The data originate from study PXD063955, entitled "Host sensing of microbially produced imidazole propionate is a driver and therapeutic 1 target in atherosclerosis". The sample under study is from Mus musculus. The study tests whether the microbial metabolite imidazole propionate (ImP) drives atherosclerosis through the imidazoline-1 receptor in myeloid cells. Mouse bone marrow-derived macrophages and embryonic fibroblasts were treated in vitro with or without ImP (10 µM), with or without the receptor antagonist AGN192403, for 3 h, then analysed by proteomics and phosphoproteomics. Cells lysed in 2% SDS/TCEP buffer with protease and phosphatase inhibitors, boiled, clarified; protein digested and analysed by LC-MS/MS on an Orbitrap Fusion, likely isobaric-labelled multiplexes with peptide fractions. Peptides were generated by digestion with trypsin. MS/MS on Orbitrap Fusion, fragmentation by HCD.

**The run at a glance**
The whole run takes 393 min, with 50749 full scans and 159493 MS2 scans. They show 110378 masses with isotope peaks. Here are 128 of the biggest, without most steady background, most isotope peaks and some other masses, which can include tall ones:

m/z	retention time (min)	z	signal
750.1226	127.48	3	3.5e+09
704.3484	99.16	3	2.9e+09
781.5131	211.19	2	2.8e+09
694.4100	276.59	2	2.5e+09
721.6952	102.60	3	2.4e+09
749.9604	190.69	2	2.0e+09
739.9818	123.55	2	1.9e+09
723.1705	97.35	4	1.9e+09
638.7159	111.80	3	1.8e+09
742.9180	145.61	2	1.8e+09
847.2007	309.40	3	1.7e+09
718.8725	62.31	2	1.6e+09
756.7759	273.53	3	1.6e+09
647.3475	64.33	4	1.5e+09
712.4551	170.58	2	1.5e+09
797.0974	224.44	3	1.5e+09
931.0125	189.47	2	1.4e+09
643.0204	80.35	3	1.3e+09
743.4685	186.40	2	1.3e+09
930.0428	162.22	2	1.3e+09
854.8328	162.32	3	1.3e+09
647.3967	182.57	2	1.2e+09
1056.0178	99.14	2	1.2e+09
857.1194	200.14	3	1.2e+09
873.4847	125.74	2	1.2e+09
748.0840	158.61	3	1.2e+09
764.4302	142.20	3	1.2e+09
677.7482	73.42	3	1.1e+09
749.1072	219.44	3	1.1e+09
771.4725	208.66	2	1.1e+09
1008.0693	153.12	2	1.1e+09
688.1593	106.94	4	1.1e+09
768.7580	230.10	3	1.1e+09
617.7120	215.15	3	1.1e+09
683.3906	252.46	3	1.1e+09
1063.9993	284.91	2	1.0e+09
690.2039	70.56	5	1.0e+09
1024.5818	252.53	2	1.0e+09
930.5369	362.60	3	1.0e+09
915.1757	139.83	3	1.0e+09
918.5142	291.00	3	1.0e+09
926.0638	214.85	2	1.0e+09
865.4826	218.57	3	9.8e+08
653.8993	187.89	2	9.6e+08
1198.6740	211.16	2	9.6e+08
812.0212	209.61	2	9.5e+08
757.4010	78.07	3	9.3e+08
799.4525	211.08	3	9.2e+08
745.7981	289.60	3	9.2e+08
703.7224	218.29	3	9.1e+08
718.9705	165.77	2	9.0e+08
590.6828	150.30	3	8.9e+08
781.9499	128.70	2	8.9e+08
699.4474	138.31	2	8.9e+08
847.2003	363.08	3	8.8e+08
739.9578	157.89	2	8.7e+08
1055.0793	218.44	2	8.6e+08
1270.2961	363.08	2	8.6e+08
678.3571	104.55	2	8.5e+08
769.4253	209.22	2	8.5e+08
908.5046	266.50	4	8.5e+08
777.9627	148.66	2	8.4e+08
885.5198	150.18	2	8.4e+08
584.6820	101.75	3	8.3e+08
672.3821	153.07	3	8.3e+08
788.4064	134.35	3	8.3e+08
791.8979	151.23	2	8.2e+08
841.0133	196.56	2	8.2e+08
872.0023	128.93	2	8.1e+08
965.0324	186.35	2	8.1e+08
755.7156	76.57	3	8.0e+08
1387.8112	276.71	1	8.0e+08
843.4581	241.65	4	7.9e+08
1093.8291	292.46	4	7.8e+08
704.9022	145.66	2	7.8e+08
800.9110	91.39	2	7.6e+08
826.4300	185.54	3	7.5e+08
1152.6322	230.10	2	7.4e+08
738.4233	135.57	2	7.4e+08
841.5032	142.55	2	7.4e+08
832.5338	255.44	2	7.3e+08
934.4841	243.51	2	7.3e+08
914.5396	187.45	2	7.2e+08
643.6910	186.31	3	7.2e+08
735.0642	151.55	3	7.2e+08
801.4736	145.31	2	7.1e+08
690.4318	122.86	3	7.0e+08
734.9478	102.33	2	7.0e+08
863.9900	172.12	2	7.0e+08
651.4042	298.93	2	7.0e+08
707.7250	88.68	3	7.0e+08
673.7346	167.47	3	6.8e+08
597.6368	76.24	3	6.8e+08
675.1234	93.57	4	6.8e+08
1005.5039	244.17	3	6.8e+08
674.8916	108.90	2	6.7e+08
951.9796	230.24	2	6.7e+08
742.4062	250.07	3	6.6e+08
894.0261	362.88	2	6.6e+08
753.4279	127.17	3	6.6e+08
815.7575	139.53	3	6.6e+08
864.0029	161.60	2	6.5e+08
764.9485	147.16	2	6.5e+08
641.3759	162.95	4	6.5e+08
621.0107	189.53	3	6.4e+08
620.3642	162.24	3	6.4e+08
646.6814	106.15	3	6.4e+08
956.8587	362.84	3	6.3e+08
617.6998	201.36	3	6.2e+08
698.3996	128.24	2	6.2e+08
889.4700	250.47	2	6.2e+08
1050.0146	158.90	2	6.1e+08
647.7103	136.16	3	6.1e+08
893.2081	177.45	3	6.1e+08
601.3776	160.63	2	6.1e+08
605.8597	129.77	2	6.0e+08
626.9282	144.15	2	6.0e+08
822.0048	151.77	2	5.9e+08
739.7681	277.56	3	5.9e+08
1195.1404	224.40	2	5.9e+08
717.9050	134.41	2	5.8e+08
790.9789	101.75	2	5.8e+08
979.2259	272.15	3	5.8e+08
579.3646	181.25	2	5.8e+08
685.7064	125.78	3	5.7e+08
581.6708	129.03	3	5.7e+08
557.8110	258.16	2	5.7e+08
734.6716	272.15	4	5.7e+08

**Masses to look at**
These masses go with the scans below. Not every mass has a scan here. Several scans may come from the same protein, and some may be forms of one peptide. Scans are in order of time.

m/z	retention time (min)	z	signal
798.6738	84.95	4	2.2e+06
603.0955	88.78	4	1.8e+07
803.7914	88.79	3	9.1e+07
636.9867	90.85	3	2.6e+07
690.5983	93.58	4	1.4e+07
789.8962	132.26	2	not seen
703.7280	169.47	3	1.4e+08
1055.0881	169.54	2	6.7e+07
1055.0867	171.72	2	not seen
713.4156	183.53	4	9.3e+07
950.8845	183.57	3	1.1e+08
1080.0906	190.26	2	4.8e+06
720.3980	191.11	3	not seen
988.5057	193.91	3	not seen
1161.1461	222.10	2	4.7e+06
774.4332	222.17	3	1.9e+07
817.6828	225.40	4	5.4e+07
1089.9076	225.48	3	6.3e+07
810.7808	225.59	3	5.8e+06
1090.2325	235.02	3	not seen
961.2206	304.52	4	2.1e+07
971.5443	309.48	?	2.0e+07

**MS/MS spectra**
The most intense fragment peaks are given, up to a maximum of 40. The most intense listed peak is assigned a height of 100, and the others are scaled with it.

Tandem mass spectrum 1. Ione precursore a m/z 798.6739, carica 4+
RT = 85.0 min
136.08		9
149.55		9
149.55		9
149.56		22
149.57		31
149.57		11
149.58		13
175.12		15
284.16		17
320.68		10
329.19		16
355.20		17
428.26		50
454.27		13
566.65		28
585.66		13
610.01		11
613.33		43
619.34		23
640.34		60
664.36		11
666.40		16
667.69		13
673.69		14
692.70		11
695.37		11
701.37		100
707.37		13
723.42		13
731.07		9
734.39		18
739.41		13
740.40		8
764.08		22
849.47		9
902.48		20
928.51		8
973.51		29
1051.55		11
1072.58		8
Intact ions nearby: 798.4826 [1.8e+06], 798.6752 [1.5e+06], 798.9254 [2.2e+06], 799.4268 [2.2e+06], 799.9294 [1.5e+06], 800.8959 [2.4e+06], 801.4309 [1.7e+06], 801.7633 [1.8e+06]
Peak identities:
136.08 Y immonium
175.12 y1
320.68 y6^2+
329.19 y3
428.26 y4
566.65 b9^3+
585.66 b10^3+
619.34 b11^3+
640.34 y6
666.40 b6^2+
673.69 b12^3+
707.37 b13^3+
723.42 b7^2+
739.41 y7
740.40 b14^3+
764.08 b15^3+
849.47 b9^2+
902.48 y8
928.51 b11^2+
973.51 y9
1051.55 b13-18^2+
1072.58 y10
Matches:
* (+304.21)-K(+304.21)THIQDNHDGTYTVAYVPDVPGR - very high, 99%
Source protein: Filamin-A (Flna, Q8BTM8)

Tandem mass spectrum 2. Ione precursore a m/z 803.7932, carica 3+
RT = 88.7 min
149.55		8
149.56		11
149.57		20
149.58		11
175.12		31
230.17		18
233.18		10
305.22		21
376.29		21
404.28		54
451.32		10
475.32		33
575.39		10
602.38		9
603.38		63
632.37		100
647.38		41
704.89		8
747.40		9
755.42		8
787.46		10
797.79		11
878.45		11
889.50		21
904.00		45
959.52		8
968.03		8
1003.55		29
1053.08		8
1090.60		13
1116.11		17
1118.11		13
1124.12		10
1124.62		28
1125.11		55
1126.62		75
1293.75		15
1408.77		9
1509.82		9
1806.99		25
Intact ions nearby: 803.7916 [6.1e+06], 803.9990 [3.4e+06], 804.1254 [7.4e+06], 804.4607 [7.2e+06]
Peak identities:
175.12 y1
305.22 intact tag
376.29 a1
404.28 b1
475.32 b2
575.39 a3
603.38 b3
632.37 y6
647.38 y9^2+
704.89 y10^2+
747.40 y7
755.42 y11^2+
787.46 b5
797.79 prec-18^3+
889.50 b11^2+
904.00 y14^2+
968.03 y15^2+
1003.55 y16^2+
1293.75 y9
1408.77 y10
1509.82 y11
1806.99 y14
Matches:
* (+304.21)-VAQPSITDNK(+304.21)DGTVTVR - very high, 99%
Source protein: Filamin-A (Flna, Q8BTM8)

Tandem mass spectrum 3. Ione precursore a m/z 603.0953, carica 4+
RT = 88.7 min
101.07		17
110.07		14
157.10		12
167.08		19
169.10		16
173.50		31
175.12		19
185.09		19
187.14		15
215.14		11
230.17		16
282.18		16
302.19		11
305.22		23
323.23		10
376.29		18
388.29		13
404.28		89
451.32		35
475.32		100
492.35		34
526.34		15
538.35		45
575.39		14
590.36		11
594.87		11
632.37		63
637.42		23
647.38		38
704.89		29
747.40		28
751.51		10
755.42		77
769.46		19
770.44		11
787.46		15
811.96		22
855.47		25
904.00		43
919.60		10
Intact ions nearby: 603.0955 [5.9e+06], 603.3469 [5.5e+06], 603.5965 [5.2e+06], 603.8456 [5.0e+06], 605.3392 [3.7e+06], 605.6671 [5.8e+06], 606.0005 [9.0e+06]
The same neutral mass as scan 2, in a different charge state and at about the same time. Recurring here: that scan's b5, y1, y6, y7, y9^2+, y10^2+, y11^2+ and y14^2+.
Peak identities:
101.07 Q immonium
157.10 int. PS-28
167.08 int. PS-18
175.12 y1
185.09 int. PS
187.14 int. IT-28
215.14 int. IT
305.22 intact tag
376.29 a1
404.28 b1
475.32 b2
575.39 a3
590.36 y8^2+
632.37 y6
647.38 y9^2+
704.89 y10^2+
747.40 y7
755.42 y11^2+
769.46 b5-18
770.44 b5-17
787.46 b5
811.96 y12^2+
855.47 y13^2+
904.00 y14^2+
Matches:
* (+304.21)-VAQPSITDNK(+304.21)DGTVTVR - very high, 99%
Source protein: Filamin-A (Flna, Q8BTM8)

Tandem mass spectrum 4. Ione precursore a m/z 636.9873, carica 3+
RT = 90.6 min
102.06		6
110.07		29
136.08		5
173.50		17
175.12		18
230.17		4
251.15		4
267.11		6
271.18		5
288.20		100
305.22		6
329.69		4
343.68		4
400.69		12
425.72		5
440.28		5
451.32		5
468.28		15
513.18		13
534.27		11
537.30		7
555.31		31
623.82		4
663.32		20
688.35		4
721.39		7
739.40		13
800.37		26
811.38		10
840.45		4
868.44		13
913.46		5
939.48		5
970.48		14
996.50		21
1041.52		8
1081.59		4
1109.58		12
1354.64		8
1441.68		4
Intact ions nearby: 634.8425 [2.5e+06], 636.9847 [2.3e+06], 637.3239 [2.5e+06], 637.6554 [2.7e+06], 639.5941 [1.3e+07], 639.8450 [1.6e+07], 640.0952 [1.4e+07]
Peak identities:
102.06 E immonium
110.07 H immonium
136.08 Y immonium
175.12 y1
251.15 int. LH
267.11 int. HE
271.18 y2-17
288.20 y2
305.22 intact tag
400.69 y6^2+
440.28 a1
468.28 b1
513.18 int. HEMD
534.27 y4
537.30 b2-18
555.31 b2
623.82 b9^2+
663.32 y5
688.35 b10^2+
721.39 b4-18
739.40 b4
800.37 y6
811.38 b12^2+
840.45 a5
868.44 b5
913.46 y7
939.48 b6
970.48 y8
996.50 b7
1041.52 y9
1081.59 a8
1109.58 b8
1354.64 y12
1441.68 y13
Matches:
* (+304.21)-YSPSEAGLHEMDIR - very high, 99%
Source protein: Filamin-A (Flna, Q8BTM8)

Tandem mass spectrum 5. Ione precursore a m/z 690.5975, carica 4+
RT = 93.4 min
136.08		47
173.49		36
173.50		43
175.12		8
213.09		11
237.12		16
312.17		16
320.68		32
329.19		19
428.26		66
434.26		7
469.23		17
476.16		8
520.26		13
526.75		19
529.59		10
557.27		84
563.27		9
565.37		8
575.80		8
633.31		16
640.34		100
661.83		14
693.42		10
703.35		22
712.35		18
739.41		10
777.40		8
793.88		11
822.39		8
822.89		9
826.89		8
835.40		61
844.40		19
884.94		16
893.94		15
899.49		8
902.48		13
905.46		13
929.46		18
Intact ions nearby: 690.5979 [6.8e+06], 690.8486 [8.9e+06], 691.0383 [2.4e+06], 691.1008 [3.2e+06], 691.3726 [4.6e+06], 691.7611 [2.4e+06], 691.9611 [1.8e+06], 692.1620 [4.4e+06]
Against scan 1, this peptide measures about 432.31 Da lighter. The peaks in common include scan 1's y1, y3, y4, y6, y6^2+, y7 and y8. Moved by the same mass, divided by the ion's charge: that scan's b9^2+ to 633.31 (b8^2+ here), b11^2+ to 712.35 (b10^2+ here), b12^3+ to 529.59 (b11^3+ here), b13^3+ to 563.27 (b12^3+ here).
Peak identities:
136.08 Y immonium
175.12 y1
213.09 int. PD
312.17 y3-17
320.68 y6^2+
329.19 y3
428.26 y4
526.75 y19^4+
529.59 b11^3+
563.27 b12^3+
575.80 b7^2+
633.31 b8^2+
640.34 y6
661.83 b9^2+
703.35 b10-18^2+
712.35 b10^2+
739.41 y7
793.88 b11^2+
835.40 b12-18^2+
844.40 b12^2+
884.94 b13-18^2+
893.94 b13^2+
899.49 b5
902.48 y8
929.46 b14^2+
Matches:
* (+304.21)-THIQDNHDGTYTVAYVPDVPGR - very high, 99%
Source protein: Filamin-A (Flna, Q8BTM8)

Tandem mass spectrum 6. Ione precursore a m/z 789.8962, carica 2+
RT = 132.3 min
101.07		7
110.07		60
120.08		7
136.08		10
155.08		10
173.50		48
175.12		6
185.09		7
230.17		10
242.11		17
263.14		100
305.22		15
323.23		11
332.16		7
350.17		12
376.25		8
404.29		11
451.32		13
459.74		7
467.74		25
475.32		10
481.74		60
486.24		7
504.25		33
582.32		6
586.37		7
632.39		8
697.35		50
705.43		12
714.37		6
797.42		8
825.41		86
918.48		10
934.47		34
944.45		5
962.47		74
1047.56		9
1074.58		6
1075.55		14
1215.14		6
Peak identities:
101.07 Q immonium
110.07 H immonium
120.08 F immonium
136.08 Y immonium
155.08 int. PG
185.09 int. SP
242.11 int. PGS
263.14 y2
305.22 intact tag
332.16 y3-18
350.17 y3
481.74 b5^2+
486.24 y5-18
504.25 y5
582.32 b2
697.35 b3
797.42 a4
825.41 b4
934.47 a5
944.45 b5-18
962.47 b5
1047.56 a6
1075.55 b6
Matches:
* (+304.21)-YNDQHIPGSPF - very high, 99%
Source protein: Filamin-A (Flna, Q8BTM8)

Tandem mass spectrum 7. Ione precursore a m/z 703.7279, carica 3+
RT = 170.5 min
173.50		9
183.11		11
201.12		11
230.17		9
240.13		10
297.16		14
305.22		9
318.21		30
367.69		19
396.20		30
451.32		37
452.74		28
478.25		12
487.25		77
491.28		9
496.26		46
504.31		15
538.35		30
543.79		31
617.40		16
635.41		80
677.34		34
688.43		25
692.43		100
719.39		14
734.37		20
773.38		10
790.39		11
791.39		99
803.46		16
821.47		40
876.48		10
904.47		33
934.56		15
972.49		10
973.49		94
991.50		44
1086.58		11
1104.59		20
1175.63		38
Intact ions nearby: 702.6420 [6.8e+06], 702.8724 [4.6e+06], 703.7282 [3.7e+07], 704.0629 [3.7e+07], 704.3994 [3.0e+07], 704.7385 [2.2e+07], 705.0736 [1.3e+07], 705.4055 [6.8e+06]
Peak identities:
183.11 int. LS-18
201.12 int. LS
305.22 intact tag
318.21 y3^2+
451.32 y1
491.28 b2
538.35 y2
617.40 y3-18
635.41 y3
677.34 b4
692.43 y4
734.37 b5
773.38 b6-18
791.39 b6
803.46 y5-18
821.47 y5
876.48 a7
904.47 b7
934.56 y6
973.49 b8-18
991.50 b8
1086.58 b9-18
1104.59 b9
1175.63 b10
Matches:
* (+304.21)-DAGEGGLSLAIEGPSK(+304.21) - very high, 99%
Source protein: Filamin-A (Flna, Q8BTM8)

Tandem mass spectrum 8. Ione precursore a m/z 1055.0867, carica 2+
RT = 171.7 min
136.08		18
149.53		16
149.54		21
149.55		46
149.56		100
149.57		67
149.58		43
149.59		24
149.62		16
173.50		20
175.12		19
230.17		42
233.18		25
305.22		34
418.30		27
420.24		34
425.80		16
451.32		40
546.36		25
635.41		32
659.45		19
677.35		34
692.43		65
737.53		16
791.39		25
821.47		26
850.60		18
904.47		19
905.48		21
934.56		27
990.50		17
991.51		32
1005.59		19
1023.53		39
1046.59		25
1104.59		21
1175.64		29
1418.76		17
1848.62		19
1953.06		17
The same neutral mass as scan 7, at another charge. The peaks in common include that scan's b8, b9, b10, y1, y3, y4, y5 and y6.
Peak identities:
305.22 intact tag
420.24 b1
451.32 y1
635.41 y3
677.35 b4
692.43 y4
791.39 b6
821.47 y5
904.47 b7
905.48 b7 iso1
934.56 y6
991.51 b8
1005.59 y7
1046.59 prec-17^2+
1104.59 b9
1175.64 b10
Matches:
* (+304.21)-DAGEGGLSLAIEGPSK(+304.21) - very high, 99%
Source protein: Filamin-A (Flna, Q8BTM8)

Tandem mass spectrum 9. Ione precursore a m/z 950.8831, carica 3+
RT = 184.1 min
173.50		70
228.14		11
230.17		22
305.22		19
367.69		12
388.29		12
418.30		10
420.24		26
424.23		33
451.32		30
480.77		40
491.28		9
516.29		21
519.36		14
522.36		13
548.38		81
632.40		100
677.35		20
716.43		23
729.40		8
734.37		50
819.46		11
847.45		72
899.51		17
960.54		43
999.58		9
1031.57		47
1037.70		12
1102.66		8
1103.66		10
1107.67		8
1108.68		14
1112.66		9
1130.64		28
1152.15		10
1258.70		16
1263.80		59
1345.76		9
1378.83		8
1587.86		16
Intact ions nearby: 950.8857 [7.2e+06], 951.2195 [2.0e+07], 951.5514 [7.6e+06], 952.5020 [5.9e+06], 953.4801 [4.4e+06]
Peak identities:
228.14 int. VQ
305.22 intact tag
420.24 b1
451.32 y1
491.28 b2
519.36 y4^2+
548.38 y2
632.40 y6^2+
677.35 b4
716.43 int. PEGK(+304.21)
734.37 b5
819.46 a6
847.45 b6
960.54 b7
1031.57 b8
1037.70 y4
1102.66 a9
1103.66 a9 iso1
1130.64 b9
1152.15 b17^2+
1258.70 b10
1263.80 y6
1378.83 y7
1587.86 b13
Matches:
* (+304.21)-DAGEGLLAVQITDPEGK(+304.21)PK(+304.21) - very high, 99%
Source protein: Filamin-A (Flna, Q8BTM8)

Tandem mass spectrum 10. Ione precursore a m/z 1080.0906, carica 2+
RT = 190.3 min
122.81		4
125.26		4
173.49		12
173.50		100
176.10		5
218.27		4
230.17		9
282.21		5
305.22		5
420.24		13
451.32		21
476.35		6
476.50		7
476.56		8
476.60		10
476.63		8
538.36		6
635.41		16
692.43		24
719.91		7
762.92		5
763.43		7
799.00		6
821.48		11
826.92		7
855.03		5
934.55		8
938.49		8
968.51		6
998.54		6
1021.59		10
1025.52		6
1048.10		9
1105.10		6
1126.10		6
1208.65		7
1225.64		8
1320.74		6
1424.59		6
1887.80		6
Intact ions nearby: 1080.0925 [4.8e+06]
Peak identities:
305.22 intact tag
420.24 b1
451.32 y1
538.36 y2
635.41 y3
692.43 y4
821.48 y5
934.55 y6
938.49 b7
1021.59 y7
1025.52 b8
1225.64 b10
1320.74 b11-18
Matches:
* (+304.21)-DAGYGGLSLSIEGPSK(+304.21) - very high, 99%
Source protein: Filamin-A (Flna, Q8BTM8)

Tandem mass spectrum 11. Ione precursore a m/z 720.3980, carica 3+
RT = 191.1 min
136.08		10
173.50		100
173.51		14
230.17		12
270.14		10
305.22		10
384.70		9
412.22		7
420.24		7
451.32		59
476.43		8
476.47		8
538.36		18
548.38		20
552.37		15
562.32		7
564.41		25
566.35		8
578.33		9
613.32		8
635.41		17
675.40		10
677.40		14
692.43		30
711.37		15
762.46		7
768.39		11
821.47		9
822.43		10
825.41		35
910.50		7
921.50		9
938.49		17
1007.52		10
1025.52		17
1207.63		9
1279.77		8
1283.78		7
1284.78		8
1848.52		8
Same neutral mass as scan 10, at another charge. Recurring here: scan 10's b1, b7, b8, y1, y2, y3, y4 and y5.
Peak identities:
136.08 Y immonium
305.22 intact tag
420.24 b1
451.32 y1
538.36 y2
635.41 y3
675.40 y4-17
692.43 y4
711.37 b4
768.39 b5
821.47 y5
825.41 b6
910.50 a7
938.49 b7
1007.52 b8-18
1025.52 b8
1207.63 b10-18
Matches:
* (+304.21)-DAGYGGLSLSIEGPSK(+304.21) - very high, 99%
Source protein: Filamin-A (Flna, Q8BTM8)

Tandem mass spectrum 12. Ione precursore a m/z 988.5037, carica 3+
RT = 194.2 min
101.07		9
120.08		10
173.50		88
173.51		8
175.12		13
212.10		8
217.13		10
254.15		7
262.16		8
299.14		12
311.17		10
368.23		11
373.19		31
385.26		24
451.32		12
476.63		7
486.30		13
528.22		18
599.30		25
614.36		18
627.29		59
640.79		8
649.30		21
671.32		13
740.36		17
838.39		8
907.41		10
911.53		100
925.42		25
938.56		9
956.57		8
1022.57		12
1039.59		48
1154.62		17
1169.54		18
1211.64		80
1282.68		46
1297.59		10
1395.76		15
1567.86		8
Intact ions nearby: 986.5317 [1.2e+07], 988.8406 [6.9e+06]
Peak identities:
101.07 Q immonium
120.08 F immonium
175.12 y1
212.10 int. PN
299.14 int. PNS
311.17 int. VPN
368.23 y3-17
373.19 int. PFQ
385.26 y3
486.30 y4
528.22 b5
599.30 a6
614.36 y5
627.29 b6
640.79 b12-17^2+
649.30 b12^2+
671.32 int. PNSPFQ
740.36 b14-18^2+
838.39 b8
907.41 b9-18
911.53 y8
925.42 b9
1022.57 y9-17
1039.59 y9
1154.62 y10
1169.54 b11
1211.64 y11
1282.68 y12
1297.59 b12
1395.76 y13
1567.86 y15
Matches:
* FGGEHVPNSPFQVTALAGDQPTVQTPLR - very high, 99%
Source protein: Filamin-A (Flna, Q8BTM8)

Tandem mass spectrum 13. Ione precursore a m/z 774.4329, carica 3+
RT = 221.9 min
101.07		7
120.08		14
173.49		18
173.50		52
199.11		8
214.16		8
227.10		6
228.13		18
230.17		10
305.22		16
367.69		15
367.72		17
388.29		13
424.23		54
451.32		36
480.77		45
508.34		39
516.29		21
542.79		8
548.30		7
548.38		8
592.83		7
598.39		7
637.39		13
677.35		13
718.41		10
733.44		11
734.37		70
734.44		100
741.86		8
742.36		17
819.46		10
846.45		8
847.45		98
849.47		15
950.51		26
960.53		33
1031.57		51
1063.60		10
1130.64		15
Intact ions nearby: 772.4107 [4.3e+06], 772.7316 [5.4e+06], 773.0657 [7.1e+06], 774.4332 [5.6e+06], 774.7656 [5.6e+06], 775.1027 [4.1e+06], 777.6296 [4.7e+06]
Compared with scan 9, the neutral mass is about 529.35 Da lighter. Shared peaks include scan 9's b4, b5, b6, b7, b8, b9 and y1. Shifted by that mass, divided by the ion's charge: scan 9's y4 to 508.34 (y2 here), y6 to 734.44 (y4 here), y6^2+ to 367.72 (y4^2+ here), y7 to 849.47 (y5 here).
Peak identities:
101.07 Q immonium
199.11 int. PE-28
227.10 int. PE
228.13 int. VQ
305.22 intact tag
367.72 y4^2+
451.32 y1
508.34 y2
548.30 b3
637.39 y3
677.35 b4
734.37 b5
734.44 y4
819.46 a6
847.45 b6
849.47 y5
950.51 y6
960.53 b7
1031.57 b8
1063.60 y7
1130.64 b9
Matches:
* (+304.21)-DAGEGLLAVQITDPEGK(+304.21) - very high, 99%
Source protein: Filamin-A (Flna, Q8BTM8)

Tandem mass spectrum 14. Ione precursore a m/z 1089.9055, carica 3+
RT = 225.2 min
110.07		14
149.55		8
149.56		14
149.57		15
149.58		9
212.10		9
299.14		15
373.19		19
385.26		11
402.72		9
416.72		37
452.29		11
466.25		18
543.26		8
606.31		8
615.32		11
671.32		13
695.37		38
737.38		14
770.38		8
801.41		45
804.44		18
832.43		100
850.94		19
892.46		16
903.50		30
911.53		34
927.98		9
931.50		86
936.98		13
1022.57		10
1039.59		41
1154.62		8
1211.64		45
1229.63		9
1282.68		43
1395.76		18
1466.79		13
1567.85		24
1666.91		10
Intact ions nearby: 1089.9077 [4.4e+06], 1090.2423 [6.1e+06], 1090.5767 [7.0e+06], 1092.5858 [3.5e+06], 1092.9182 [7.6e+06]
Relative to scan 12, the neutral mass is about 304.21 Da heavier. The peaks in common include scan 12's y3, y8, y9, y10, y11, y12, y13 and y15. Shifted by that mass, divided by the ion's charge: scan 12's b5 to 832.43, b6 to 931.50, b9 to 1229.63, b12^2+ to 801.41.
Peak identities:
110.07 H immonium
212.10 int. PN
299.14 int. PNS
373.19 int. PFQ
385.26 y3
416.72 b5^2+
452.29 b1
466.25 b6^2+
543.26 int. PNSPF
615.32 b9^2+
671.32 int. PNSPFQ
695.37 b4
737.38 b11^2+
801.41 b12^2+
804.44 a5
832.43 b5
850.94 b13^2+
892.46 b14-18^2+
903.50 a6
911.53 y8
927.98 b15-18^2+
931.50 b6
936.98 b15^2+
1022.57 y9-17
1039.59 y9
1154.62 y10
1211.64 y11
1229.63 b9
1282.68 y12
1395.76 y13
1466.79 y14
1567.85 y15
1666.91 y16
Matches:
* (+304.21)-FGGEHVPNSPFQVTALAGDQPTVQTPLR - very high, 99%
Source protein: Filamin-A (Flna, Q8BTM8)

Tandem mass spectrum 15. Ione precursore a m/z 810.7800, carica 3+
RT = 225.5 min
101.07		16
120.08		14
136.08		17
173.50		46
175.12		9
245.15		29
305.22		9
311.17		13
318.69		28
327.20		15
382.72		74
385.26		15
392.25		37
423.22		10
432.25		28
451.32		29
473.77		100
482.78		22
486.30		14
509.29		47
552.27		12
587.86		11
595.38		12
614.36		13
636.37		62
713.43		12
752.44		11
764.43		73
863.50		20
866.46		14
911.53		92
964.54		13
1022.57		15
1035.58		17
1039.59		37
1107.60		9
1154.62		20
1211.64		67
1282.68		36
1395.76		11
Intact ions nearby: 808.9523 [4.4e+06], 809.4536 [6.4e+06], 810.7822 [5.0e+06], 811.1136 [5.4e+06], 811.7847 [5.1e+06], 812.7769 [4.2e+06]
Relative to scan 12, this peptide measures about 533.17 Da lighter. Shared peaks include scan 12's y4, y5, y8, y9, y10, y11, y12 and y13. Shifted by that mass: that scan's b9 to 392.25 (b1 here), b11 to 636.37 (b3 here), b12 to 764.43 (b4 here).
Peak identities:
101.07 Q immonium
120.08 F immonium
175.12 y1
305.22 intact tag
385.26 y3
392.25 b1
486.30 y4
614.36 y5
636.37 b3
713.43 y6
764.43 b4
863.50 b5
911.53 y8
964.54 b6
1022.57 y9-17
1035.58 b7
1039.59 y9
1154.62 y10
1211.64 y11
1282.68 y12
1395.76 y13
Matches:
* (+304.21)-SPFQVTALAGDQPTVQTPLR - very high, 99%
Source protein: Filamin-A (Flna, Q8BTM8)

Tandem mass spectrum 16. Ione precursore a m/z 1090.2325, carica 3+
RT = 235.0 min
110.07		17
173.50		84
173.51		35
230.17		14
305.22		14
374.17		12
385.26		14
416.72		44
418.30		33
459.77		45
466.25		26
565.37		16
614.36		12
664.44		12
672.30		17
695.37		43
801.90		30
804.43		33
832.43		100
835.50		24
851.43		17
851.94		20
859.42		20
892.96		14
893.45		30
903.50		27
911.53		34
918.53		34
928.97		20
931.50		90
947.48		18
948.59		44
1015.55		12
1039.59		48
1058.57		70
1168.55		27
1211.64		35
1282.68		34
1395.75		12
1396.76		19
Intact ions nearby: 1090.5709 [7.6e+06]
Relative to scan 14, this peptide measures about 0.98 Da heavier. Recurring here: scan 14's b6, b6^2+, y3, y8, y9, y11, y12 and y13. Moved by the same mass, divided by the ion's charge: scan 14's b12^2+ to 801.90, b13^2+ to 851.43.
Peak identities:
110.07 H immonium
305.22 intact tag
385.26 y3
416.72 b5^2+
466.25 b6^2+
614.36 y5
672.30 int. PN(+0.98)SPFQ
695.37 b4
801.90 b12^2+
804.43 a5
832.43 b5
851.43 b13^2+
851.94 b13^2+ iso1
892.96 b14-18^2+
893.45 b14-18^2+ iso1
903.50 a6
911.53 y8
928.97 b15-17^2+
931.50 b6
1039.59 y9
1211.64 y11
1282.68 y12
1395.75 y13
1396.76 y13 iso1
Matches:
* (+304.21)-FGGEHVPN(+0.98)SPFQVTALAGDQPTVQTPLR - low, 60%
* (+304.21)-FGGEHVPNSPFQ(+0.98)VTALAGDQPTVQTPLR - very low, 25%
Too few site-determining ions to place the modification firmly.
Source protein: Filamin-A (Flna, Q8BTM8)

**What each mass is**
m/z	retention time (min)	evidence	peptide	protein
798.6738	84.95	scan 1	(+304.21)-K(+304.21)THIQDNHDGTYTVAYVPDVPGR	Flna
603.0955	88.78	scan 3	(+304.21)-VAQPSITDNK(+304.21)DGTVTVR	Flna
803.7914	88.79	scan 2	(+304.21)-VAQPSITDNK(+304.21)DGTVTVR	Flna
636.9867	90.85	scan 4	(+304.21)-YSPSEAGLHEMDIR	Flna
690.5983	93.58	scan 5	(+304.21)-THIQDNHDGTYTVAYVPDVPGR	Flna
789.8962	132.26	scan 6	(+304.21)-YNDQHIPGSPF	Flna
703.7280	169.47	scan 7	(+304.21)-DAGEGGLSLAIEGPSK(+304.21)	Flna
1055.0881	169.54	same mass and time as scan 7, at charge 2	(+304.21)-DAGEGGLSLAIEGPSK(+304.21)	Flna
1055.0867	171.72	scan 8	(+304.21)-DAGEGGLSLAIEGPSK(+304.21)	Flna
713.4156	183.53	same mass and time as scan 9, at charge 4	(+304.21)-DAGEGLLAVQITDPEGK(+304.21)PK(+304.21)	Flna
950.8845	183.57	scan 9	(+304.21)-DAGEGLLAVQITDPEGK(+304.21)PK(+304.21)	Flna
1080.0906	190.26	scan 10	(+304.21)-DAGYGGLSLSIEGPSK(+304.21)	Flna
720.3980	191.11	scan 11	(+304.21)-DAGYGGLSLSIEGPSK(+304.21)	Flna
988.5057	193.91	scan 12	FGGEHVPNSPFQVTALAGDQPTVQTPLR	Flna
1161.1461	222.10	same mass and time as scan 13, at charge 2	(+304.21)-DAGEGLLAVQITDPEGK(+304.21)	Flna
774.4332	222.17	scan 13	(+304.21)-DAGEGLLAVQITDPEGK(+304.21)	Flna
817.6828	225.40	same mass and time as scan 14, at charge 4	(+304.21)-FGGEHVPNSPFQVTALAGDQPTVQTPLR	Flna
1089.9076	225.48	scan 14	(+304.21)-FGGEHVPNSPFQVTALAGDQPTVQTPLR	Flna
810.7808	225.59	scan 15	(+304.21)-SPFQVTALAGDQPTVQTPLR	Flna
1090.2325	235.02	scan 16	(+304.21)-FGGEHVPN(+0.98)SPFQVTALAGDQPTVQTPLR (site uncertain)	Flna
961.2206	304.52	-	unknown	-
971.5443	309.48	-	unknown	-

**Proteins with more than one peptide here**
- Scans 1, 2, 3, 4, 5, 6, 7, 8, 9, 10, 11, 12, 13, 14, 15 and 16: 11 peptides of Filamin-A (Flna, Q8BTM8). These scans cover residues 1574-1615, 1726-1753, 1815-1845, 1892-1907, 1938-1948 and 2074-2089 of its 2647 residues.